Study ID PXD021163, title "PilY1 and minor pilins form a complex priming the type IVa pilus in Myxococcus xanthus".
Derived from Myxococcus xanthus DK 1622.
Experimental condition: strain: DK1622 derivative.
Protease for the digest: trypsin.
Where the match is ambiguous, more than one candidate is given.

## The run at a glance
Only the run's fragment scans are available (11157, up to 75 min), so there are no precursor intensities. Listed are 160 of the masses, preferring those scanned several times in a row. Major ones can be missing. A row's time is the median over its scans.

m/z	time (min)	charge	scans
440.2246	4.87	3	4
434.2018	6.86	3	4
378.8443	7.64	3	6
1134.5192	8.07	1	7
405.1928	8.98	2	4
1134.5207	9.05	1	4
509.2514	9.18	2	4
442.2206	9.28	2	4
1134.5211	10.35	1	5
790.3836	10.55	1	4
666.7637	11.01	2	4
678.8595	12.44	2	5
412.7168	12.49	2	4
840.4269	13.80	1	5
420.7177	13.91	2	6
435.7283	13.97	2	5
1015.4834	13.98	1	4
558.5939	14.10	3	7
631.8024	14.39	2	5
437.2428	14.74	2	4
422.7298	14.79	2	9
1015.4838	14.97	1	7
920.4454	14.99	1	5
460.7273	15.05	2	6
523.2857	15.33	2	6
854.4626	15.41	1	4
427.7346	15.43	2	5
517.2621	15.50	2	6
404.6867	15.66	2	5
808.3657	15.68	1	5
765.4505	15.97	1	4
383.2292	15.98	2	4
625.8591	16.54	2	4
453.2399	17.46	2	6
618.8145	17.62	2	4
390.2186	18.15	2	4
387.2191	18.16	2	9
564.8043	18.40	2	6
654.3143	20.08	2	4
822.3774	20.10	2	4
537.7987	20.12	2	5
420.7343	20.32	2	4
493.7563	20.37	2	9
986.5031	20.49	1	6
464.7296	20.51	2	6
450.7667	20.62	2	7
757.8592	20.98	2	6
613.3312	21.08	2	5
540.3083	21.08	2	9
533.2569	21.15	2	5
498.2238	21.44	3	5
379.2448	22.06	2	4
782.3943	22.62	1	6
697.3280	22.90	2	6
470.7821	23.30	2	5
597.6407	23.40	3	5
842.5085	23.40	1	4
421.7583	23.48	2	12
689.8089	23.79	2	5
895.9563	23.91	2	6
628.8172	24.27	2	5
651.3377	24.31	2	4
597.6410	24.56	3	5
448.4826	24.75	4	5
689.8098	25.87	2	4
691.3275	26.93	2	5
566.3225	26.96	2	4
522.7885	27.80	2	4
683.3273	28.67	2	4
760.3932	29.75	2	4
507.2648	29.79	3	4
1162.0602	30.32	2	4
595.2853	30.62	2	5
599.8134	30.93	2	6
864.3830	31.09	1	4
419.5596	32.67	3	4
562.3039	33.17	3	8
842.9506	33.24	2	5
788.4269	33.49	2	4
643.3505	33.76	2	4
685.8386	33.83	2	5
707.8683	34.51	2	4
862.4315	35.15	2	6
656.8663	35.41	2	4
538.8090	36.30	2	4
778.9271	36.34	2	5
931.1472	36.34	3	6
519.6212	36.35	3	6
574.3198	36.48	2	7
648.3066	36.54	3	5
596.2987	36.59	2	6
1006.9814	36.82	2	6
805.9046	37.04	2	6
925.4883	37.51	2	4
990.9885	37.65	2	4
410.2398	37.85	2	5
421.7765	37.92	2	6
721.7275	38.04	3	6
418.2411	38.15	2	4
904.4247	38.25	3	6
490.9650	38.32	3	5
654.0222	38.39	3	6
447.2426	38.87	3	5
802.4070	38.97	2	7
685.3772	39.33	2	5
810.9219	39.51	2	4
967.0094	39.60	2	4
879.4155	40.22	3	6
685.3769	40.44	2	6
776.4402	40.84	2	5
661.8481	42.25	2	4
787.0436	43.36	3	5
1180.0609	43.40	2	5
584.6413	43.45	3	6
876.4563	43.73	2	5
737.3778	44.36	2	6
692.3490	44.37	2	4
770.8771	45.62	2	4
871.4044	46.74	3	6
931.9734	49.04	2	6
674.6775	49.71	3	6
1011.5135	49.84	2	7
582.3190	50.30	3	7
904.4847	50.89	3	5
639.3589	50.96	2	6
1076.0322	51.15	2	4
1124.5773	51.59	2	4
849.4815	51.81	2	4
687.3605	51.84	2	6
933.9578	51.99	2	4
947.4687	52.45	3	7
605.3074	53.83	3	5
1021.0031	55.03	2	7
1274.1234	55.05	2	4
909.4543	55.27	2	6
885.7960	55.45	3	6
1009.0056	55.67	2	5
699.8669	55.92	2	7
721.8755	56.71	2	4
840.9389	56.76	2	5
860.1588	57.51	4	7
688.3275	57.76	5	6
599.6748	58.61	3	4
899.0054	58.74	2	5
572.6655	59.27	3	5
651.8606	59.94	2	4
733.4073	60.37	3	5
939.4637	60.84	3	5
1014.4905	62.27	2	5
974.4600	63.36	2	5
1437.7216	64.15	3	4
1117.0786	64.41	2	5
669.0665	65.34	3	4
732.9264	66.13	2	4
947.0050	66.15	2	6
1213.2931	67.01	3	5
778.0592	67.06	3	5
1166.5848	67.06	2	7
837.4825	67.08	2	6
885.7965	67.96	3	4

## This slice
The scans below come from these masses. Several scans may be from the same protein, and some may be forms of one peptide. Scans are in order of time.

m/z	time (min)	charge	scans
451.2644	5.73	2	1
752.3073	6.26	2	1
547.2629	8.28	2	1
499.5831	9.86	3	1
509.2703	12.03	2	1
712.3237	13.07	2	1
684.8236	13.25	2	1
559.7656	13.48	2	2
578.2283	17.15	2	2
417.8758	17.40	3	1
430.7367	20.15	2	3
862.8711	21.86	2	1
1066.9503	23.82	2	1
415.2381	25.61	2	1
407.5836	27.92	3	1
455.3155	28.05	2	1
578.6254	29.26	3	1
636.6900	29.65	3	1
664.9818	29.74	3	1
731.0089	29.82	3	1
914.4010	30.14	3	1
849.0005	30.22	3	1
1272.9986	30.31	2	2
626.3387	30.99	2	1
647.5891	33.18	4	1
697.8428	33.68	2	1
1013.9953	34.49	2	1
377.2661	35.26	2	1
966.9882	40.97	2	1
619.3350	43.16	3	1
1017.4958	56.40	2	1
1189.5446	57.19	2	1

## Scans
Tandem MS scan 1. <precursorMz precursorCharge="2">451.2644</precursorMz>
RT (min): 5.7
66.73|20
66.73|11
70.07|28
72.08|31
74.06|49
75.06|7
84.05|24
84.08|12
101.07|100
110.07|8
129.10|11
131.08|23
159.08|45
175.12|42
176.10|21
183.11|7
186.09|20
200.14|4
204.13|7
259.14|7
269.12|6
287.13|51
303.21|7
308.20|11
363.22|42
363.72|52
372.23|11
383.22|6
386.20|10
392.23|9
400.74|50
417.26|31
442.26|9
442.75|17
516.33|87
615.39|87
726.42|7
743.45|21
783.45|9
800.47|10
Peak annotations:
m/z 516.33: y5
m/z 615.39: y6
m/z 363.72: y8-NH3 2+
m/z 287.13: b4
m/z 159.08: b2
m/z 417.26: y4
m/z 72.08: imm(V)
m/z 131.08: a2
m/z 743.45: y8
m/z 442.75: precursor-NH3 2+
m/z 84.08: imm(K-NH3)
m/z 372.23: y8 2+
m/z 129.10: y1-H2O
m/z 308.20: y6 2+
m/z 386.20: b5
m/z 442.26: precursor-H2O 2+
m/z 726.42: y8-NH3
m/z 204.13: y2
m/z 259.14: a4
m/z 269.12: b4-H2O
Leading candidate: ASGAVVRGGK, low; AGSAVVRGGK, very low
The order of two neighbouring residues is in doubt.

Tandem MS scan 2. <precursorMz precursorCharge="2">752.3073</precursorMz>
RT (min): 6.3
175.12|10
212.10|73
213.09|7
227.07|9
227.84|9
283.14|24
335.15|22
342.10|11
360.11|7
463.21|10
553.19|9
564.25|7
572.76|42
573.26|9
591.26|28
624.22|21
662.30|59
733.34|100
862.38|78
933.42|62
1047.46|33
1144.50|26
Peak annotations:
m/z 733.34: y6
m/z 862.38: y7
m/z 212.10: internal PN
m/z 933.42: y8
m/z 662.30: y5
m/z 572.76: y10 2+
m/z 1047.46: y9
m/z 591.26: y4
m/z 283.14: internal PNA
m/z 335.15: y2
m/z 624.22: b6-H2O
m/z 342.10: b3-H2O
m/z 463.21: y3
m/z 175.12: y1
m/z 573.26: y4-H2O
m/z 227.07: b2-H2O
m/z 553.19: b5-H2O
m/z 564.25: y10-NH3 2+
m/z 213.09: internal DP
m/z 360.11: b3
Leading candidate: EDDPNAEAAQQC[+57.0215]R, high

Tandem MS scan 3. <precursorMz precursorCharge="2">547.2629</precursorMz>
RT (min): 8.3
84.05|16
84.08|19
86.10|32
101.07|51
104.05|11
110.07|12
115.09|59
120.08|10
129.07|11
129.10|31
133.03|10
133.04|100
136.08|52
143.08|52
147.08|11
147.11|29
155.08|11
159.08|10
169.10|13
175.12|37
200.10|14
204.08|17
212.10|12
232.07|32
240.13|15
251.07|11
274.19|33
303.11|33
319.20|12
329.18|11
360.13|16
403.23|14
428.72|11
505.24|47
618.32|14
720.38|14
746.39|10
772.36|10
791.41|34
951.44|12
Peak annotations:
m/z 133.04: imm(C(cam))
m/z 115.09: a2
m/z 143.08: b2
m/z 101.07: imm(Q)
m/z 791.41: y7
m/z 303.11: b3
m/z 86.10: imm(L/I)
m/z 129.10: y1-H2O
m/z 147.11: y1
m/z 84.08: imm(K-NH3)
m/z 84.05: imm(Q-NH3)
m/z 360.13: internal C[+57.0215]AQ
m/z 720.38: y6
m/z 319.20: y3
m/z 951.44: y8
Leading candidate: AAC[+57.0215]AQC[+57.0215]LATK, high

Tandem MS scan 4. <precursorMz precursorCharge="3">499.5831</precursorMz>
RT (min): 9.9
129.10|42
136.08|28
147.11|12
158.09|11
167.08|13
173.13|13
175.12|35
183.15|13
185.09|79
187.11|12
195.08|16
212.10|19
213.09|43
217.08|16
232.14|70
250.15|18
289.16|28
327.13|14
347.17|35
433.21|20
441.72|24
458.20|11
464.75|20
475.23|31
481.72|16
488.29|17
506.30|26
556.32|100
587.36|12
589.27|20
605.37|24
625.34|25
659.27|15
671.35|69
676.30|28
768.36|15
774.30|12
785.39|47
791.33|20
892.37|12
Peak annotations:
m/z 232.14: y2
m/z 175.12: y1
m/z 347.17: y3
m/z 475.23: y4
m/z 676.30: y6
m/z 136.08: imm(Y)
m/z 506.30: b4
m/z 605.37: b5
m/z 791.33: y7
m/z 589.27: y5
m/z 488.29: b4-H2O
m/z 659.27: y6-NH3
m/z 774.30: y7-NH3
m/z 892.37: y8
m/z 587.36: b5-H2O
m/z 458.20: y4-NH3
m/z 158.09: y1-NH3
Leading candidate: KIYTVTDSNQDGR, high

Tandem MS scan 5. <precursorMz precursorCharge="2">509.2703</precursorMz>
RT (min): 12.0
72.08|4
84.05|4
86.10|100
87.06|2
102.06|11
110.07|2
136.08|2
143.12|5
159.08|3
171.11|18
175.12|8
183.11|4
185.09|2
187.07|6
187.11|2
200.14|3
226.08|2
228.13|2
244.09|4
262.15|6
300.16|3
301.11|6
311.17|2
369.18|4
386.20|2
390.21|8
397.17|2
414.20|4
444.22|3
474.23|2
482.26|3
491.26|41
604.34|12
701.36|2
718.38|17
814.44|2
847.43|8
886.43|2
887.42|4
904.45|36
Peak annotations:
m/z 86.10: imm(L/I)
m/z 491.26: y4
m/z 904.45: y8
m/z 171.11: b2
m/z 718.38: y6
m/z 604.34: y5
m/z 102.06: imm(E)
m/z 175.12: y1
m/z 847.43: y7
m/z 390.21: y3
m/z 262.15: y2
m/z 187.07: internal GE
m/z 301.11: internal GEN
m/z 143.12: a2
m/z 244.09: internal EN
m/z 887.42: y8-NH3
m/z 414.20: b4
m/z 84.05: imm(E-H2O)
m/z 300.16: b3
m/z 200.14: internal NI-CO
m/z 159.08: internal GE-CO
m/z 386.20: a4
m/z 228.13: internal NI
m/z 701.36: y6-NH3
m/z 226.08: internal EN-H2O
m/z 87.06: imm(N)
m/z 886.43: y8-H2O
m/z 397.17: b4-NH3
m/z 474.23: y4-NH3
Leading candidate: IGENITQSR, high

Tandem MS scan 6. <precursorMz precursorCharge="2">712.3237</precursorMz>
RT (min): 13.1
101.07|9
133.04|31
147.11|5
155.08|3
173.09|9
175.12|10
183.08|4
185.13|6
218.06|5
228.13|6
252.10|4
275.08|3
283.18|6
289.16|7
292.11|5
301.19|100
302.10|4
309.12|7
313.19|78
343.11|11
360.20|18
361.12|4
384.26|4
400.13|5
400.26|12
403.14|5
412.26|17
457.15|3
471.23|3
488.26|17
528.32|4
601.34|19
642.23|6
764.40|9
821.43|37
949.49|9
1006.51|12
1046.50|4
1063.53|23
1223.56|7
Peak annotations:
m/z 313.19: internal LQA
m/z 821.43: y7
m/z 133.04: imm(C(cam))
m/z 1063.53: y10
m/z 601.34: y5
m/z 360.20: y3
m/z 488.26: y4
m/z 1006.51: y9
m/z 343.11: b3-H2O
m/z 175.12: y1
m/z 764.40: y6
m/z 173.09: a2
m/z 101.07: imm(Q)
m/z 949.49: y8
m/z 1223.56: y11
m/z 289.16: y2
m/z 642.23: b7-H2O
m/z 403.14: internal C[+57.0215]GGQ
m/z 218.06: internal C[+57.0215]G
m/z 400.13: b4-H2O
m/z 361.12: b3
m/z 183.08: b2-H2O
m/z 1046.50: y10-NH3
m/z 457.15: b5-H2O
m/z 275.08: internal C[+57.0215]GG
m/z 471.23: y4-NH3
Leading candidate: EAC[+57.0215]GGQGYLQANR, high

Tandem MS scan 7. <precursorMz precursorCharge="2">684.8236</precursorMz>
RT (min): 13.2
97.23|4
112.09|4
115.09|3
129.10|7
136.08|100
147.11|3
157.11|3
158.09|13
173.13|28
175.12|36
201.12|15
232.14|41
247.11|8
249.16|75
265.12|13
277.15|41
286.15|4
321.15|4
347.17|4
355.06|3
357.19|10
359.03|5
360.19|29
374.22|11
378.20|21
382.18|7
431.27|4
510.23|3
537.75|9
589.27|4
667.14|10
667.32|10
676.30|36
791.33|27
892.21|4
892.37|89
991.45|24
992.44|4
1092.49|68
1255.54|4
Compared with scan 4, the neutral mass is about 128.09 Da lighter. Shared peaks include scan 4's y1, y2, y3, y5, y6, y7 and y8. Shifted by that mass: scan 4's b4 to 378.20 (b3 here).
Peak annotations:
m/z 136.08: imm(Y)
m/z 892.37: y8
m/z 249.16: a2
m/z 1092.49: y10
m/z 232.14: y2
m/z 277.15: b2
m/z 676.30: y6
m/z 175.12: y1
m/z 360.19: b3-H2O
m/z 173.13: internal TV-CO
m/z 791.33: y7
m/z 991.45: y9
m/z 378.20: b3
m/z 201.12: internal TV
m/z 158.09: y1-NH3
m/z 265.12: internal YT
m/z 537.75: y10-H2O 2+
m/z 247.11: internal YT-H2O
m/z 112.09: imm(R-NH3)
m/z 347.17: y3
m/z 1255.54: y11
m/z 589.27: y5
m/z 157.11: y1-H2O
Leading candidate: IYTVTDSNQDGR, high

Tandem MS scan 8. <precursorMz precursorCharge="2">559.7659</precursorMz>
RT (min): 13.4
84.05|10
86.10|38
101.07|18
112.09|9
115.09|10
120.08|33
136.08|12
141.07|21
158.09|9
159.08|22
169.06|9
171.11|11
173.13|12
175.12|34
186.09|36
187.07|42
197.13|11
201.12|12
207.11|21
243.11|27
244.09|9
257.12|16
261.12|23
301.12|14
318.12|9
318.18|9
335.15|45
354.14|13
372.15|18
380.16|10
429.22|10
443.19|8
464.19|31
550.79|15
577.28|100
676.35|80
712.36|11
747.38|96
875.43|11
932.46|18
Peak annotations:
m/z 577.28: y4
m/z 747.38: y6
m/z 676.35: y5
m/z 335.15: y2
m/z 187.07: b2
m/z 86.10: imm(L/I)
m/z 186.09: internal GQ
m/z 175.12: y1
m/z 464.19: y3
m/z 159.08: a2
m/z 932.46: y8
m/z 101.07: imm(Q)
m/z 372.15: b4
m/z 257.12: internal GQA
m/z 301.12: internal DGQ
m/z 354.14: b4-H2O
m/z 171.11: internal AV
m/z 429.22: y7-H2O 2+
m/z 84.05: imm(E-H2O)
m/z 158.09: y1-NH3
m/z 318.12: y2-NH3
m/z 244.09: b3
m/z 169.06: b2-H2O
m/z 112.09: imm(R-NH3)
m/z 443.19: b5
Leading candidate: ADGQAVLEC[+57.0215]R, high

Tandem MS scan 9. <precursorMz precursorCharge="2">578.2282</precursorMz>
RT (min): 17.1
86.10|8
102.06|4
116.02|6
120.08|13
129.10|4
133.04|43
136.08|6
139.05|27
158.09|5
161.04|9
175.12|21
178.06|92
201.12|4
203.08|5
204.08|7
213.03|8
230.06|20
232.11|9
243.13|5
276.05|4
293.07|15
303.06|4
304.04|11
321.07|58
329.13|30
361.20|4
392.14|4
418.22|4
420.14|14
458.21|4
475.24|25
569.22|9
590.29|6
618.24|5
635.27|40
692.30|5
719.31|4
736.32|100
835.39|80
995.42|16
Peak annotations:
m/z 736.32: y6
m/z 835.39: y7
m/z 321.07: b2
m/z 133.04: a1
m/z 635.27: y5
m/z 475.24: y4
m/z 175.12: y1
m/z 995.42: y8
m/z 293.07: a2
m/z 420.14: b3
m/z 569.22: precursor-H2O 2+
m/z 158.09: y1-NH3
m/z 618.24: y5-NH3
m/z 418.22: y3
m/z 392.14: a3
m/z 303.06: b2-H2O
m/z 458.21: y4-NH3
m/z 201.12: internal VT
m/z 361.20: y2
Leading candidate: C[+57.0215]C[+57.0215]VTC[+57.0215]GGWR, high

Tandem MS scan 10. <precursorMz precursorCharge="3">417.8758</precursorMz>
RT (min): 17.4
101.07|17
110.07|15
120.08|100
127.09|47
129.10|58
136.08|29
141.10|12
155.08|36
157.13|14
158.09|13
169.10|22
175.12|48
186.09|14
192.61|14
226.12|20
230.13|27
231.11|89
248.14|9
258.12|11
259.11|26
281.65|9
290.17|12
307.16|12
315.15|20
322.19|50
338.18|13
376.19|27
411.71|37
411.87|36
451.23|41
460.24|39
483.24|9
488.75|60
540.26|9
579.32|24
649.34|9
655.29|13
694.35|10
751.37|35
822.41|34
Peak annotations:
m/z 120.08: imm(F)
m/z 488.75: y9 2+
m/z 322.19: y2
m/z 175.12: y1
m/z 127.09: internal GP-CO
m/z 451.23: y3
m/z 460.24: y8 2+
m/z 411.71: y7 2+
m/z 411.87: precursor-H2O 3+
m/z 155.08: internal GP
m/z 751.37: y6
m/z 822.41: y7
m/z 376.19: y6 2+
m/z 259.11: b2-NH3
m/z 579.32: y4
m/z 169.10: internal PA
m/z 226.12: y3 2+
m/z 315.15: b3-H2O
m/z 101.07: a1
m/z 655.29: b7-H2O
m/z 158.09: y1-NH3
m/z 141.10: internal PA-CO
m/z 290.17: y4 2+
m/z 307.16: y8 3+
m/z 258.12: b2-H2O
m/z 694.35: y5
m/z 281.65: y4-NH3 2+
m/z 483.24: b5-H2O
m/z 248.14: a2
m/z 540.26: b6-H2O
Leading candidate: QFGPAGDKEFR, high

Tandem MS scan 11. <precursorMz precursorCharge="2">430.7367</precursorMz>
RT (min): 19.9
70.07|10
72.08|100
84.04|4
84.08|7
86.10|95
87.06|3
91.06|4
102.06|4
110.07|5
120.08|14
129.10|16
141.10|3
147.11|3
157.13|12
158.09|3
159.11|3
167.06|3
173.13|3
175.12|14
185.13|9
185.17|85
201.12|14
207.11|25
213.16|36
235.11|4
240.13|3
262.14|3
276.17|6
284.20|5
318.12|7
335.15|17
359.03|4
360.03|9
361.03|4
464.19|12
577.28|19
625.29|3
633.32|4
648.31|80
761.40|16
Peak annotations:
m/z 72.08: imm(V)
m/z 86.10: imm(L/I)
m/z 185.17: a2
m/z 648.31: y5
m/z 213.16: b2
m/z 577.28: y4
m/z 335.15: y2
m/z 761.40: y6
m/z 175.12: y1
m/z 464.19: y3
m/z 157.13: internal LA-CO
m/z 185.13: internal LA
m/z 318.12: y2-NH3
m/z 284.20: b3
m/z 102.06: imm(E)
m/z 84.04: imm(E-H2O)
m/z 158.09: y1-NH3
Leading candidate: VLALEC[+57.0215]R, high

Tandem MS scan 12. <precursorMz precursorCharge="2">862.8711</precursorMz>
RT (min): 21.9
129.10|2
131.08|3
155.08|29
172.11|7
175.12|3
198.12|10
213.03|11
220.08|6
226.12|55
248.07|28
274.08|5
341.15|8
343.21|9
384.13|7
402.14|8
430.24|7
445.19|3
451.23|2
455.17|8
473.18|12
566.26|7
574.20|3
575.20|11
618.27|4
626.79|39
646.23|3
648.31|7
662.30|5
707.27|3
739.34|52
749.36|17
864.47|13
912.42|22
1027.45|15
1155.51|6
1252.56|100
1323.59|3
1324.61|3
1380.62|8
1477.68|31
Peak annotations:
m/z 1252.56: y11
m/z 226.12: internal PQ
m/z 739.34: y14 2+
m/z 626.79: y11 2+
m/z 1477.68: y14
m/z 155.08: internal PG
m/z 248.07: b2
m/z 912.42: y8
m/z 749.36: y7
m/z 1027.45: y9
m/z 473.18: b5
m/z 198.12: internal PQ-CO
m/z 343.21: y3
m/z 402.14: b4
m/z 1380.62: y13
m/z 341.15: internal PQD
m/z 455.17: b5-H2O
m/z 384.13: b4-H2O
m/z 566.26: internal PGAPQD
m/z 430.24: y4
m/z 648.31: y6
m/z 220.08: a2
m/z 1155.51: y10
m/z 662.30: y12 2+
m/z 618.27: y11-NH3 2+
m/z 175.12: y1
m/z 445.19: a5
m/z 1323.59: y12
m/z 451.23: internal PGAPQ
Leading candidate: SC[+57.0215]PGAPQDYTSMSPAR, high

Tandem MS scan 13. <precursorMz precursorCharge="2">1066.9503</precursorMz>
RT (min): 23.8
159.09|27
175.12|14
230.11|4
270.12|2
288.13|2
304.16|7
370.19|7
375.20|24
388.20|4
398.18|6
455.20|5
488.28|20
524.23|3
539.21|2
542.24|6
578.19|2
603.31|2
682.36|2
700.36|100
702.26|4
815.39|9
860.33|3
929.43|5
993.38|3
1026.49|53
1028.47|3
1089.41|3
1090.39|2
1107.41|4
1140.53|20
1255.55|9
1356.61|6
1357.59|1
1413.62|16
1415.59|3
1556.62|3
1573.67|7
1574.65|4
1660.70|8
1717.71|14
Peak annotations:
m/z 700.36: y6
m/z 1026.49: y9
m/z 159.09: imm(W)
m/z 375.20: y3
m/z 488.28: y4
m/z 1140.53: y10
m/z 1413.62: y13
m/z 175.12: y1
m/z 1717.71: y16
m/z 1255.55: y11
m/z 815.39: y7
m/z 1660.70: y15
m/z 304.16: y2
m/z 1573.67: y14
m/z 542.24: b6-H2O
m/z 398.18: b4-H2O
m/z 1356.61: y12
m/z 455.20: b5-H2O
m/z 929.43: y8
m/z 230.11: b3
m/z 702.26: b7-H2O
m/z 1107.41: b11
m/z 1089.41: b11-H2O
m/z 993.38: b10
m/z 860.33: b9-H2O
m/z 1556.62: y14-NH3
m/z 539.21: internal PNDPD
m/z 603.31: y5
m/z 682.36: y6-H2O
m/z 270.12: internal TW-H2O
m/z 1090.39: b11-NH3
m/z 288.13: internal TW
Leading candidate: AGTWGSC[+57.0215]GTDNPNDPDIAER, high

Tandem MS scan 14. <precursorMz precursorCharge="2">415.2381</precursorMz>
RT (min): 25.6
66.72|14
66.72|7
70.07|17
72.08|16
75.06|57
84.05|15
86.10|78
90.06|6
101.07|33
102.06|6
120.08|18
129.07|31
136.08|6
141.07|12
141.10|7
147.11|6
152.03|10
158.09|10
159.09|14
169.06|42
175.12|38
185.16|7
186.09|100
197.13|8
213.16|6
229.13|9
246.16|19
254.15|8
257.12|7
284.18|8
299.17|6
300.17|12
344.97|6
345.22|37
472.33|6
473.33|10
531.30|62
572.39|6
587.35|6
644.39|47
Peak annotations:
m/z 186.09: b2
m/z 86.10: imm(L/I)
m/z 531.30: y4
m/z 644.39: y5
m/z 169.06: b2-NH3
m/z 175.12: y1
m/z 345.22: y3
m/z 101.07: imm(Q)
m/z 246.16: y2
m/z 72.08: imm(V)
m/z 84.05: imm(Q-NH3)
m/z 159.09: imm(W)
m/z 300.17: internal LW
m/z 158.09: a2
m/z 229.13: y2-NH3
m/z 299.17: b3
Leading candidate: GQLWVAR, fairly high

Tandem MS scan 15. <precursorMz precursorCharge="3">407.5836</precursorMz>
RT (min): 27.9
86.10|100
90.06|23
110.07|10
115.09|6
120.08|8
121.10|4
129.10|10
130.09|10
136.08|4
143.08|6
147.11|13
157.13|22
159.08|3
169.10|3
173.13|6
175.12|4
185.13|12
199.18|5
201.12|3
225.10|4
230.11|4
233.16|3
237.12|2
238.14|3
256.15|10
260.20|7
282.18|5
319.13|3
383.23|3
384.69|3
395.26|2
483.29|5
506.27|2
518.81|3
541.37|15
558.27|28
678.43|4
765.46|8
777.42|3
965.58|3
Peak annotations:
m/z 86.10: imm(L/I)
m/z 157.13: a2
m/z 541.37: y5
m/z 147.11: y1
m/z 185.13: b2
m/z 129.10: y1-H2O
m/z 110.07: imm(H)
m/z 130.09: y1-NH3
m/z 765.46: y7
m/z 260.20: y2
m/z 173.13: internal SL-CO
m/z 143.08: internal AA
m/z 115.09: internal AA-CO
m/z 282.18: internal PAI
m/z 483.29: y9 2+
m/z 225.10: internal SH
m/z 678.43: y6
m/z 230.11: internal AAS
m/z 159.08: internal AS
m/z 383.23: y7 2+
m/z 518.81: y10 2+
m/z 777.42: b8
m/z 965.58: y9
m/z 169.10: internal PA
m/z 201.12: internal SL
m/z 395.26: internal PAIL
Leading candidate: LAASLSHPAILK, high

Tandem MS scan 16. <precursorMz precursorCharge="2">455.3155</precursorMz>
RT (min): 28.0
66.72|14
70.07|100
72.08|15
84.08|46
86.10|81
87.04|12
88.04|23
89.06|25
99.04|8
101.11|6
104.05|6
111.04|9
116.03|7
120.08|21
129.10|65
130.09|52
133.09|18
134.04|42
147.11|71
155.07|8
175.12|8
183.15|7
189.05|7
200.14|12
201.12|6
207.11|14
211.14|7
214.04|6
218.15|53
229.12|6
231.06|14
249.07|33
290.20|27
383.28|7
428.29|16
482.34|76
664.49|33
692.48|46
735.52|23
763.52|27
Peak annotations:
m/z 70.07: imm(P)
m/z 86.10: imm(L/I)
m/z 482.34: b4
m/z 147.11: y1
m/z 129.10: y1-H2O
m/z 218.15: y2
m/z 130.09: y1-NH3
m/z 84.08: imm(K-NH3)
m/z 692.48: b6
m/z 664.49: a6
m/z 763.52: b7
m/z 290.20: b5 2+
m/z 735.52: a7
m/z 428.29: y4
m/z 72.08: imm(V)
m/z 200.14: y2-H2O
m/z 183.15: internal PL-CO
m/z 211.14: internal PL
m/z 383.28: b3
m/z 101.11: imm(K)
m/z 201.12: y2-NH3
Leading candidate: RLLVPLAK, high

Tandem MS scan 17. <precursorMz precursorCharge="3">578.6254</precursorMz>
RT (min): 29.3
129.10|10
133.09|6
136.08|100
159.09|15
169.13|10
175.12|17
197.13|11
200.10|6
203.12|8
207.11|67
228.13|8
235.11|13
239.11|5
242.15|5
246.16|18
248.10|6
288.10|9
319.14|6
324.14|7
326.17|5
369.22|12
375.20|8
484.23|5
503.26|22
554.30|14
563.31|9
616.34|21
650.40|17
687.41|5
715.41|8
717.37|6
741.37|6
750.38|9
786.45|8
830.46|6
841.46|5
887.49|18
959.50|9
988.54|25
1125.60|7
Peak annotations:
m/z 136.08: imm(Y)
m/z 207.11: a2
m/z 988.54: y9
m/z 503.26: y4
m/z 616.34: y5
m/z 246.16: y2
m/z 887.49: y8
m/z 175.12: y1
m/z 159.09: imm(W)
m/z 554.30: y10-H2O 2+
m/z 235.11: b2
m/z 563.31: y10 2+
m/z 750.38: y13 2+
m/z 715.41: y6
m/z 375.20: y3
m/z 786.45: y7
m/z 1125.60: y10
m/z 324.14: internal WH
m/z 741.37: y13-H2O 2+
m/z 239.11: internal HT
m/z 242.15: internal LQ
Leading candidate: AYSTWHTTAVLQEAR, high

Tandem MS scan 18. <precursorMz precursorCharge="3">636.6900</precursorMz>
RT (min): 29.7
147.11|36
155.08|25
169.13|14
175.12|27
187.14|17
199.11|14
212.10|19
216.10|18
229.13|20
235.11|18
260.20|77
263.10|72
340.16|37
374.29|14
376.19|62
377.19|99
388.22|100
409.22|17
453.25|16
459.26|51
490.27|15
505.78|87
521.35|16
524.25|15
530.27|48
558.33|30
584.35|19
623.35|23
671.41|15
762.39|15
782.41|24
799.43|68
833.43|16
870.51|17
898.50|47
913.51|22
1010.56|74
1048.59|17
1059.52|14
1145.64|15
Peak annotations:
m/z 388.22: y4
m/z 505.78: y11 2+
m/z 1010.56: y11
m/z 799.43: b8
m/z 459.26: y5
m/z 898.50: b9
m/z 340.16: internal PGGQ
m/z 147.11: y1
m/z 558.33: y6
m/z 155.08: internal PG
m/z 782.41: b8-NH3
m/z 913.51: y10
m/z 212.10: internal PGG
m/z 584.35: b6
m/z 216.10: internal TN
m/z 870.51: a9
m/z 453.25: internal PGGQL
m/z 671.41: y7
Leading candidate: KLGEGVTNVPGGQLVAPGSK, fairly high

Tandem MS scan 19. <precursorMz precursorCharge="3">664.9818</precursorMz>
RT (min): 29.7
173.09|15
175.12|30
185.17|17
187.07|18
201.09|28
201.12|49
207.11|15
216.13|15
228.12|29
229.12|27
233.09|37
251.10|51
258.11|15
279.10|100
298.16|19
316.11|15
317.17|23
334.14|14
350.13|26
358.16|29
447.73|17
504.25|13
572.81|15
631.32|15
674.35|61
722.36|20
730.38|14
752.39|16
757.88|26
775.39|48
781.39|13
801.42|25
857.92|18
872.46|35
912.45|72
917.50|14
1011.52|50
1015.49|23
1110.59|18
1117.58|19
Peak annotations:
m/z 279.10: b2
m/z 912.45: y8
m/z 674.35: y6
m/z 251.10: a2
m/z 1011.52: y9
m/z 775.39: y7
m/z 175.12: y1
m/z 201.09: internal AE
m/z 350.13: b3
m/z 757.88: y14 2+
m/z 722.36: y13 2+
m/z 187.07: internal DA
m/z 1110.59: y10
m/z 857.92: y16 2+
m/z 447.73: y8-H2O 2+
m/z 173.09: internal TA
m/z 258.11: internal EAG
m/z 316.11: internal DAE
m/z 334.14: internal GEF
Leading candidate: YDAEAGEFVVHTPTETAR, high

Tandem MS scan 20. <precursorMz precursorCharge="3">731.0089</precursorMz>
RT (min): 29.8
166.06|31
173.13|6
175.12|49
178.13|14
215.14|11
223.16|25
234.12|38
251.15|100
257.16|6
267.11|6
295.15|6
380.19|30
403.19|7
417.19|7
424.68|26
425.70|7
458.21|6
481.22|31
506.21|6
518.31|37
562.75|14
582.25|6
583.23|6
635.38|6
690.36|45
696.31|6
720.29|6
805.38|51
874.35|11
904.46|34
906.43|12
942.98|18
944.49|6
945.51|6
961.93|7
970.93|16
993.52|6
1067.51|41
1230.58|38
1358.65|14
Peak annotations:
m/z 251.15: b2
m/z 805.38: y7
m/z 175.12: y1
m/z 690.36: y6
m/z 1067.51: y9
m/z 1230.58: y10
m/z 518.31: y4
m/z 904.46: y8
m/z 481.22: b9 2+
m/z 380.19: b3
m/z 223.16: a2
m/z 970.93: y17 2+
m/z 562.75: b10 2+
m/z 1358.65: y11
m/z 906.43: y16 2+
m/z 961.93: y17-H2O 2+
m/z 417.19: b8 2+
m/z 403.19: y7 2+
m/z 257.16: y2-NH3
m/z 267.11: internal HE
m/z 696.31: b7
Leading candidate: LHEMAGGHQYYVDGDIMVR, high

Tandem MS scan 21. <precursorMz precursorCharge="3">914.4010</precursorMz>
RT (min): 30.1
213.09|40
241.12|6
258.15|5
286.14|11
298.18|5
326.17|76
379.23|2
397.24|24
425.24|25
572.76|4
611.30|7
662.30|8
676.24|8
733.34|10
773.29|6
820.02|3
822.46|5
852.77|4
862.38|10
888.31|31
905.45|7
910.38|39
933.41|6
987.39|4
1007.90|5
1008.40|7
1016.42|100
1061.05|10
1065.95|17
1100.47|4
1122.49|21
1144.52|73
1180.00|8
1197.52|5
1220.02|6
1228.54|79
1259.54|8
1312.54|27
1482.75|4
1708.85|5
Compared with scan 2, this peptide measures about 1237.58 Da heavier. The peaks in common include that scan's y5, y6, y7, y8 and y10 2+.
Peak annotations:
m/z 1016.42: y17 2+
m/z 1228.54: y21 2+
m/z 326.17: internal PDL
m/z 1144.52: y10
m/z 213.09: internal PD
m/z 910.38: y15 2+
m/z 425.24: internal VPDL
m/z 1122.49: y19 2+
m/z 1065.95: y18 2+
m/z 286.14: b3
m/z 733.34: y6
m/z 862.38: y7
m/z 1180.00: y20 2+
m/z 662.30: y5
m/z 1259.54: y11
m/z 611.30: b6
m/z 1008.40: y17-NH3 2+ iso1
m/z 1220.02: y21-NH3 2+
m/z 933.41: y8
m/z 773.29: internal PDC[+57.0215]RED
m/z 258.15: a3
m/z 1007.90: y17-NH3 2+
m/z 572.76: y10 2+
Leading candidate: DAVPDLVPDC[+57.0215]REDDPNAEAAQQC[+57.0215]R, high

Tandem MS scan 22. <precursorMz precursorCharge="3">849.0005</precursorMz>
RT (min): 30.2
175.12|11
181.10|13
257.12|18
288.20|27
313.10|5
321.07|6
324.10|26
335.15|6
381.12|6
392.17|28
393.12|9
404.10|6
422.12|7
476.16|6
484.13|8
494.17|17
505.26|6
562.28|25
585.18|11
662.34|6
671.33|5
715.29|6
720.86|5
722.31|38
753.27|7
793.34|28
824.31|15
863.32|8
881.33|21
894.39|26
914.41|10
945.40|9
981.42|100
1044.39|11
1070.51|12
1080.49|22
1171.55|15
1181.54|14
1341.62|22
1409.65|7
Peak annotations:
m/z 981.42: y9
m/z 722.31: y6
m/z 793.34: y7
m/z 392.17: y3
m/z 894.39: y8
m/z 324.10: b2
m/z 562.28: y5
m/z 1080.49: y10
m/z 881.33: b8
m/z 824.31: b7
m/z 1181.54: y11
m/z 1044.39: b9
m/z 585.18: b4
m/z 175.12: y1
m/z 863.32: b8-H2O
m/z 484.13: b3
m/z 753.27: b6
m/z 422.12: internal C[+57.0215]C[+57.0215]T
m/z 381.12: internal GYC[+57.0215]
m/z 321.07: internal C[+57.0215]C[+57.0215]
m/z 505.26: y4
m/z 404.10: internal C[+57.0215]C[+57.0215]T-H2O
m/z 335.15: y2
Leading candidate: YC[+57.0215]C[+57.0215]TPAAGYC[+57.0215]C[+57.0215]TVSTAC[+57.0215]GLGC[+57.0215]R, high
Probably mixed in: GAQVGLTGVHDAGMDLR (2+), giving b3 257.12, y2 288.20, y8 914.41, y10 1070.51, y11 1171.55, b15 1409.65

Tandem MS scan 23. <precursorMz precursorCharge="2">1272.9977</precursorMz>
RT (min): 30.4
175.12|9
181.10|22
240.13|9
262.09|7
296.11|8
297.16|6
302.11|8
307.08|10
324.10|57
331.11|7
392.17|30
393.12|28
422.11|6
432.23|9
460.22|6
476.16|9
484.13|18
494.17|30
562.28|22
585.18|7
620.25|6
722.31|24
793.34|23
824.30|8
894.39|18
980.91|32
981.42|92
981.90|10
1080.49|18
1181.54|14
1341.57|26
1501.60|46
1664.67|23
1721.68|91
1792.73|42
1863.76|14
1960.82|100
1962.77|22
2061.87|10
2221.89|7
Same neutral mass as scan 22, in a different charge state and at about the same time. Shared peaks include that scan's y3, y5, y6, y7, y8, y9, y10 and y11.
Peak annotations:
m/z 1960.82: y18
m/z 981.42: y9
m/z 1721.68: y15
m/z 324.10: b2
m/z 1501.60: y13
m/z 1792.73: y16
m/z 980.91: y18 2+
m/z 392.17: y3
m/z 1341.57: y12
m/z 722.31: y6
m/z 793.34: y7
m/z 1664.67: y14
m/z 562.28: y5
m/z 894.39: y8
m/z 1080.49: y10
m/z 484.13: b3
m/z 1181.54: y11
m/z 1863.76: y17
m/z 2061.87: y19
m/z 175.12: y1
m/z 240.13: internal PAA
m/z 296.11: a2
m/z 824.30: b7
m/z 262.09: internal C[+57.0215]T
m/z 585.18: b4
m/z 2221.89: y20
m/z 297.16: internal PAAG
m/z 460.22: internal PAAGY
m/z 422.11: internal C[+57.0215]C[+57.0215]T
m/z 620.25: internal PAAGYC[+57.0215]
Leading candidate: YC[+57.0215]C[+57.0215]TPAAGYC[+57.0215]C[+57.0215]TVSTAC[+57.0215]GLGC[+57.0215]R, high

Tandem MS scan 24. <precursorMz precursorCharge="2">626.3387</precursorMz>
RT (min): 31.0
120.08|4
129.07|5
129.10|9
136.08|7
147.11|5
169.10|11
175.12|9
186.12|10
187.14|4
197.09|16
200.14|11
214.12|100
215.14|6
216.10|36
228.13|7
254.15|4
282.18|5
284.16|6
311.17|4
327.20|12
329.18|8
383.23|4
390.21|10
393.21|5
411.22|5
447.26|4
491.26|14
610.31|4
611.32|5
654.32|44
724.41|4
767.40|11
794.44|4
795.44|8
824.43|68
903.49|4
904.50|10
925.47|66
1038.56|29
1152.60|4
Peak annotations:
m/z 214.12: b2
m/z 824.43: y8
m/z 925.47: y9
m/z 654.32: y6
m/z 216.10: internal TGG
m/z 1038.56: y10
m/z 197.09: b2-NH3
m/z 491.26: y5
m/z 327.20: b3
m/z 200.14: internal NL-CO
m/z 767.40: y7
m/z 390.21: y4
m/z 186.12: a2
m/z 175.12: y1
m/z 329.18: internal NLT
m/z 136.08: imm(Y)
m/z 228.13: internal NL
m/z 215.14: internal LT
m/z 411.22: b4-NH3
m/z 187.14: internal LT-CO
m/z 1152.60: y11
m/z 311.17: internal NLT-H2O
Leading candidate: VNLTGIYTGGTR, high

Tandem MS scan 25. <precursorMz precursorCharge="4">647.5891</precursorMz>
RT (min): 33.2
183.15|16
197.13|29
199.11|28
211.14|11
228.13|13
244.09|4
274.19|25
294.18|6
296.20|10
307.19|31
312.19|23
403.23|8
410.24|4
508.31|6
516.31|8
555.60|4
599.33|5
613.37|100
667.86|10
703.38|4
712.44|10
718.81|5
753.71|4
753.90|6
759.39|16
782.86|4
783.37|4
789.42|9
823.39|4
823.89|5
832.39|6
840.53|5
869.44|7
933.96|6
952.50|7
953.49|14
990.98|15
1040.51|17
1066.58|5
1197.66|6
Peak annotations:
m/z 613.37: y5
m/z 307.19: y5 2+
m/z 197.13: internal PV
m/z 199.11: b2
m/z 274.19: y2
m/z 312.19: b3
m/z 1040.51: y19 2+
m/z 759.39: y21 3+
m/z 183.15: internal PL-CO
m/z 990.98: y18 2+
m/z 211.14: internal PL
m/z 296.20: internal PVV
m/z 667.86: y12 2+
m/z 712.44: y6
m/z 789.42: y15 2+
m/z 516.31: y4
m/z 403.23: y3
m/z 869.44: y16 2+
m/z 753.90: y14 2+
m/z 508.31: b5
m/z 294.18: b3-H2O
m/z 933.96: y17 2+
m/z 1197.66: y11
m/z 599.33: y11 2+
m/z 840.53: y7
m/z 410.24: internal PVVN
m/z 244.09: internal NE
m/z 703.38: y13 2+
Leading candidate: TPLPVVNEC[+57.0215]ATAHGGQDKVPLEVR, high

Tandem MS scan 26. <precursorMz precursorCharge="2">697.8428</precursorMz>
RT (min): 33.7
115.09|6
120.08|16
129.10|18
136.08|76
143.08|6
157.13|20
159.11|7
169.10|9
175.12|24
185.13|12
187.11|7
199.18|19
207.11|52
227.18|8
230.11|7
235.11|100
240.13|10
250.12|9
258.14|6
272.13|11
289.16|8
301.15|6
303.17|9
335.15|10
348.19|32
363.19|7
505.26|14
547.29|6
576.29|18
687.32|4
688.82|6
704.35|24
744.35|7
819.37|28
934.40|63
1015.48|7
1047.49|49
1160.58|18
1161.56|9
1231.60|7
Peak annotations:
m/z 235.11: b2
m/z 136.08: imm(Y)
m/z 934.40: y8
m/z 207.11: a2
m/z 1047.49: y9
m/z 348.19: b3
m/z 819.37: b7
m/z 175.12: y1
m/z 704.35: y6
m/z 157.13: internal AL-CO
m/z 199.18: internal LL-CO
m/z 1160.58: y10
m/z 505.26: y4
m/z 185.13: internal AL
m/z 335.15: y2
m/z 227.18: internal LL
m/z 1231.60: y11
m/z 687.32: y6-NH3
Leading candidate: YALLDDQAGIC[+57.0215]R, high

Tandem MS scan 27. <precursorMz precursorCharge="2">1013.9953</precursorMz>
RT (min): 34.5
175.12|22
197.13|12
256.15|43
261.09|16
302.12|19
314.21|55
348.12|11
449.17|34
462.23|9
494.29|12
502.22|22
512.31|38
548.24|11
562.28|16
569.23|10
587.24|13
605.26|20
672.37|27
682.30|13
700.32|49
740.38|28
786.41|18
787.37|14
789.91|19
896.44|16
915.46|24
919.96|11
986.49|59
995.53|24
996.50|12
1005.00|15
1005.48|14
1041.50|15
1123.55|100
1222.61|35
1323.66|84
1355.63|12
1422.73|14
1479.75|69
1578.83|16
Peak annotations:
m/z 1123.55: y10
m/z 1323.66: y12
m/z 1479.75: y14
m/z 986.49: y9
m/z 1222.61: y11
m/z 449.17: b4
m/z 740.38: y14 2+
m/z 672.37: y6
m/z 915.46: y8
m/z 175.12: y1
m/z 605.26: b6
m/z 302.12: b3-H2O
m/z 789.91: y15 2+
m/z 786.41: y7
m/z 562.28: y10 2+
m/z 261.09: internal ME
m/z 1578.83: y15
m/z 1005.00: precursor-H2O 2+
m/z 1041.50: b10
m/z 787.37: b8-H2O
m/z 1422.73: y13
m/z 1005.48: precursor-NH3 2+
m/z 587.24: b6-H2O
m/z 1355.63: b13
m/z 919.96: y17 2+
m/z 548.24: b5
m/z 348.12: internal SME
m/z 462.23: y4
Leading candidate: TSMEVGVTVHAENPLTGER, high

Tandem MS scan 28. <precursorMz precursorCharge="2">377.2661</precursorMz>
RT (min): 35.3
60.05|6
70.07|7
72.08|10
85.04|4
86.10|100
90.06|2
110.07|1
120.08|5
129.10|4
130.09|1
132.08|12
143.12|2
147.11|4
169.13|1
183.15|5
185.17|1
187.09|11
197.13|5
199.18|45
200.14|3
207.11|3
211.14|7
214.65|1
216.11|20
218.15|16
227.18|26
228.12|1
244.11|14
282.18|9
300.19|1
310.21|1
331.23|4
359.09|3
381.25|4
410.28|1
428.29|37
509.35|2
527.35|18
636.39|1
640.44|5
Relative to scan 16, the neutral mass is about 156.10 Da lighter. Recurring here: scan 16's y1, y2 and y4. Moved by the same mass: scan 16's b3 to 227.18 (b2 here).
Peak annotations:
m/z 86.10: imm(L/I)
m/z 199.18: a2
m/z 428.29: y4
m/z 227.18: b2
m/z 527.35: y5
m/z 218.15: y2
m/z 72.08: imm(V)
m/z 282.18: internal PLA
m/z 70.07: imm(P)
m/z 211.14: internal PL
m/z 640.44: y6
m/z 183.15: internal PL-CO
m/z 197.13: internal VP
m/z 129.10: y1-H2O
m/z 147.11: y1
m/z 331.23: y3
m/z 381.25: internal VPLA
m/z 200.14: y2-H2O
m/z 130.09: y1-NH3
m/z 169.13: internal VP-CO
m/z 214.65: y4 2+
m/z 310.21: internal LVP
Leading candidate: LLVPLAK, high

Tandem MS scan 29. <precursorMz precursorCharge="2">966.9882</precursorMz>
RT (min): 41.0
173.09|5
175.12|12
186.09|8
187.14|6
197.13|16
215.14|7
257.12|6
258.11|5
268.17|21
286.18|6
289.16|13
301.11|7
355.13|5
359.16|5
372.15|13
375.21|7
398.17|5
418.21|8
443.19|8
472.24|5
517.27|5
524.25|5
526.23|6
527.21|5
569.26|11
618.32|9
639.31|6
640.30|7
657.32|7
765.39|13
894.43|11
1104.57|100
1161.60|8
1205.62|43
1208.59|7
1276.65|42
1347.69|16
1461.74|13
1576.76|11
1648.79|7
Peak annotations:
m/z 1104.57: y9
m/z 1205.62: y10
m/z 1276.65: y11
m/z 268.17: b3-H2O
m/z 197.13: b2-H2O
m/z 1347.69: y12
m/z 372.15: internal AADN
m/z 1461.74: y13
m/z 289.16: y2
m/z 765.39: y6
m/z 175.12: y1
m/z 569.26: b6-NH3
m/z 1576.76: y14
m/z 894.43: y7
m/z 618.32: y5
m/z 418.21: y3
m/z 186.09: internal NA
m/z 301.11: internal ADN
m/z 640.30: b7-NH3
m/z 657.32: b7
m/z 215.14: b2
m/z 639.31: b7-H2O
m/z 187.14: a2
m/z 286.18: b3
m/z 257.12: internal NAA
m/z 517.27: y4
m/z 359.16: internal TAAD
m/z 173.09: internal TA
m/z 258.11: internal AAD
m/z 472.24: b5
Leading candidate: LTAADNAATPIEFTVENR, high

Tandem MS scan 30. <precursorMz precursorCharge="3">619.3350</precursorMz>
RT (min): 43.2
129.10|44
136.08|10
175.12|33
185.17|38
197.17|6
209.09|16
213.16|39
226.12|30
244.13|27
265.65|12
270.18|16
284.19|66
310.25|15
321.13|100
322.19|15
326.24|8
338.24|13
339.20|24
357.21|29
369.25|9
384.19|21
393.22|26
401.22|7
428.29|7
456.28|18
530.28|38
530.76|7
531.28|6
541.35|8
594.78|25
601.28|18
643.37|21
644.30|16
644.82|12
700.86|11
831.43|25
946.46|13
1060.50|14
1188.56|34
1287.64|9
Peak annotations:
m/z 213.16: internal LV
m/z 530.28: y4
m/z 185.17: internal LV-CO
m/z 1188.56: y11
m/z 175.12: y1
m/z 226.12: b2-H2O
m/z 357.21: b3
m/z 244.13: b2
m/z 393.22: y3
m/z 594.78: y11 2+
m/z 831.43: y7
m/z 339.20: b3-H2O
m/z 643.37: y5
m/z 456.28: b4
m/z 270.18: internal LVG
m/z 322.19: y2
m/z 1060.50: y9
m/z 946.46: y8
m/z 265.65: y4 2+
m/z 700.86: y13 2+
m/z 1287.64: y12
m/z 369.25: internal VLVG
m/z 326.24: internal LVL
m/z 530.76: y9 2+
m/z 428.29: a4
Leading candidate: DKLVLVGANDGMLHAFR, high

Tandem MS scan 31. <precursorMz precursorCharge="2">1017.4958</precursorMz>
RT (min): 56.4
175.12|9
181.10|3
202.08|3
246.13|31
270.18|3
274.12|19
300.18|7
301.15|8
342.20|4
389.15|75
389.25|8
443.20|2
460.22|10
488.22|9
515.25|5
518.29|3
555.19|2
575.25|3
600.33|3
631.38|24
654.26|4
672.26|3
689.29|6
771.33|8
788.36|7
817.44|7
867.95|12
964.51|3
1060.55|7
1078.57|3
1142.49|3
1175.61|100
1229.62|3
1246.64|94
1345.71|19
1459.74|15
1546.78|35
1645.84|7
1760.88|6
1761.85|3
Peak annotations:
m/z 1175.61: y10
m/z 1246.64: y11
m/z 389.15: b3
m/z 1546.78: y14
m/z 246.13: a2
m/z 631.38: y5
m/z 274.12: b2
m/z 1345.71: y12
m/z 460.22: a4
m/z 175.12: y1
m/z 488.22: b4
m/z 389.25: y3
m/z 301.15: internal VSN
m/z 771.33: b7-NH3
m/z 1060.55: y9-H2O
m/z 817.44: y7
m/z 788.36: b7
m/z 1645.84: y15
m/z 1760.88: y16
m/z 689.29: b6
m/z 575.25: b5
m/z 518.29: y4
m/z 964.51: y8
m/z 672.26: b6-NH3
m/z 1229.62: y11-NH3
m/z 202.08: internal SN
Leading candidate: C[+57.0215]LDVSNVAPNFADLELTR, fairly high

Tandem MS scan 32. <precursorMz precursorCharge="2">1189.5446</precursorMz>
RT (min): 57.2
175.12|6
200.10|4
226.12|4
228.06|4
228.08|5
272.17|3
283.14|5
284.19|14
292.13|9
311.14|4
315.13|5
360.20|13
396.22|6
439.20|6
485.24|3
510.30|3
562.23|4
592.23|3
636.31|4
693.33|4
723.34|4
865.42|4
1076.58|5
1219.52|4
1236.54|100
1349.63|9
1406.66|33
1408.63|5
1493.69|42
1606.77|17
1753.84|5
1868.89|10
Peak annotations:
m/z 1236.54: y11
m/z 1493.69: y14
m/z 1406.66: y13
m/z 1606.77: y15
m/z 360.20: y3
m/z 1349.63: y12
m/z 292.13: internal YQ
m/z 439.20: b3
m/z 175.12: y1
m/z 1753.84: y16
m/z 283.14: a2
m/z 315.13: internal QAD
m/z 865.42: y8
m/z 200.10: internal QA
m/z 723.34: y6
m/z 1219.52: y11-NH3
m/z 311.14: b2
m/z 636.31: y5
Leading candidate: FYQADFLSGLPNC[+57.0215]AASFENAR, high

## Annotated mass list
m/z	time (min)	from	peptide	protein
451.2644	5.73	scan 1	ASGAVVRGGK (uncertain)	-
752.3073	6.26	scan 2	EDDPNAEAAQQC[+57.0215]R	Lipoprotein (Q1D8Z4)
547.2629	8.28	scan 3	AAC[+57.0215]AQC[+57.0215]LATK	Uncharacterized protein (Q1DCK1)
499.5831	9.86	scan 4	KIYTVTDSNQDGR	Uncharacterized protein (Q1DCK1)
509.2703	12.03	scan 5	IGENITQSR	Uncharacterized protein (Q1DCK1)
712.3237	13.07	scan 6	EAC[+57.0215]GGQGYLQANR	acyl-CoA oxidase (Q1CYG7)
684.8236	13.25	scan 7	IYTVTDSNQDGR	Uncharacterized protein (Q1DCK1)
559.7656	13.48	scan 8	ADGQAVLEC[+57.0215]R	Lipoprotein (Q1D7A0)
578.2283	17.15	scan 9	C[+57.0215]C[+57.0215]VTC[+57.0215]GGWR	Uncharacterized protein (Q1D3T1)
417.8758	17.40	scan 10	QFGPAGDKEFR	acyl-CoA oxidase (Q1CYG7)
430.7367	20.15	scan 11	VLALEC[+57.0215]R	Lipoprotein (Q1D7A0)
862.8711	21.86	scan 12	SC[+57.0215]PGAPQDYTSMSPAR	Uncharacterized protein (Q1DCK1)
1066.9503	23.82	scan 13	AGTWGSC[+57.0215]GTDNPNDPDIAER	Lipoprotein (Q1D8Z4)
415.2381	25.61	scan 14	GQLWVAR	Uncharacterized protein (Q1DCK1)
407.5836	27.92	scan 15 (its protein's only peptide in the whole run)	LAASLSHPAILK	non-specific serine/threonine protein kinase (Q1D2X1) (rests on one peptide)
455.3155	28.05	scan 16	RLLVPLAK	acyl-CoA oxidase (Q1CYG7)
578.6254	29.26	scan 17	AYSTWHTTAVLQEAR	acyl-CoA oxidase (Q1CYG7)
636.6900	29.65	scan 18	KLGEGVTNVPGGQLVAPGSK	aglU
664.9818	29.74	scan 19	YDAEAGEFVVHTPTETAR	acyl-CoA oxidase (Q1CYG7)
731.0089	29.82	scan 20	LHEMAGGHQYYVDGDIMVR	Uncharacterized protein (Q1DCK1)
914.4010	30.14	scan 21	DAVPDLVPDC[+57.0215]REDDPNAEAAQQC[+57.0215]R	Lipoprotein (Q1D8Z4)
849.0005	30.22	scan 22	YC[+57.0215]C[+57.0215]TPAAGYC[+57.0215]C[+57.0215]TVSTAC[+57.0215]GLGC[+57.0215]R	Uncharacterized protein (Q1D3T1)
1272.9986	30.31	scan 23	YC[+57.0215]C[+57.0215]TPAAGYC[+57.0215]C[+57.0215]TVSTAC[+57.0215]GLGC[+57.0215]R	Uncharacterized protein (Q1D3T1)
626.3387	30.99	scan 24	VNLTGIYTGGTR	Lipoprotein (Q1D8Z4)
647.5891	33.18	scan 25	TPLPVVNEC[+57.0215]ATAHGGQDKVPLEVR	Lipoprotein (Q1D8Z4)
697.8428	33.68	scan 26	YALLDDQAGIC[+57.0215]R	Uncharacterized protein (Q1DCK1)
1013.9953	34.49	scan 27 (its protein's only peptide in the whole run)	TSMEVGVTVHAENPLTGER	Thioesterase domain protein (Q1D964) (rests on one peptide)
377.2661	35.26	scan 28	LLVPLAK	acyl-CoA oxidase (Q1CYG7)
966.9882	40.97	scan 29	LTAADNAATPIEFTVENR	Uncharacterized protein (Q1DCK1)
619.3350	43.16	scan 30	DKLVLVGANDGMLHAFR	Uncharacterized protein (Q1DCK1)
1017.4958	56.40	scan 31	C[+57.0215]LDVSNVAPNFADLELTR	Uncharacterized protein (Q1DCK1)
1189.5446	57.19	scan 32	FYQADFLSGLPNC[+57.0215]AASFENAR	Uncharacterized protein (Q1DCK1)

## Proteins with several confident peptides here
- Scans 2, 13, 21, 24 and 25: 5 peptides of Lipoprotein (MXAN_2660, Q1D8Z4). These scans cover residues 31-66, 413-432 and 580-603 of its 656 residues.
- Scans 3, 4, 5, 7, 12, 14, 20, 26, 29, 30, 31 and 32: 12 peptides of Uncharacterized protein (MXAN_1365, Q1DCK1). These scans cover residues 189-198, 589-619, 788-804, 842-860, 1060-1066, 1137-1148, 1172-1180, 1222-1237, 1250-1267 and 1398-1418 of its 1494 residues.
- Scans 6, 10, 16, 17, 19 and 28: 6 peptides of acyl-CoA oxidase (MXAN_6432, Q1CYG7). These scans cover residues 191-208, 348-358, 368-375 and 410-437 of its 660 residues.
- Scans 8 and 11: 2 peptides of Lipoprotein (MXAN_3274, Q1D7A0). These scans cover residues 41-47 and 94-103 of its 127 residues.
- Scans 9, 22 and 23: 2 peptides of Uncharacterized protein (MXAN_4524, Q1D3T1). These scans cover residues 139-169 of its 172 residues.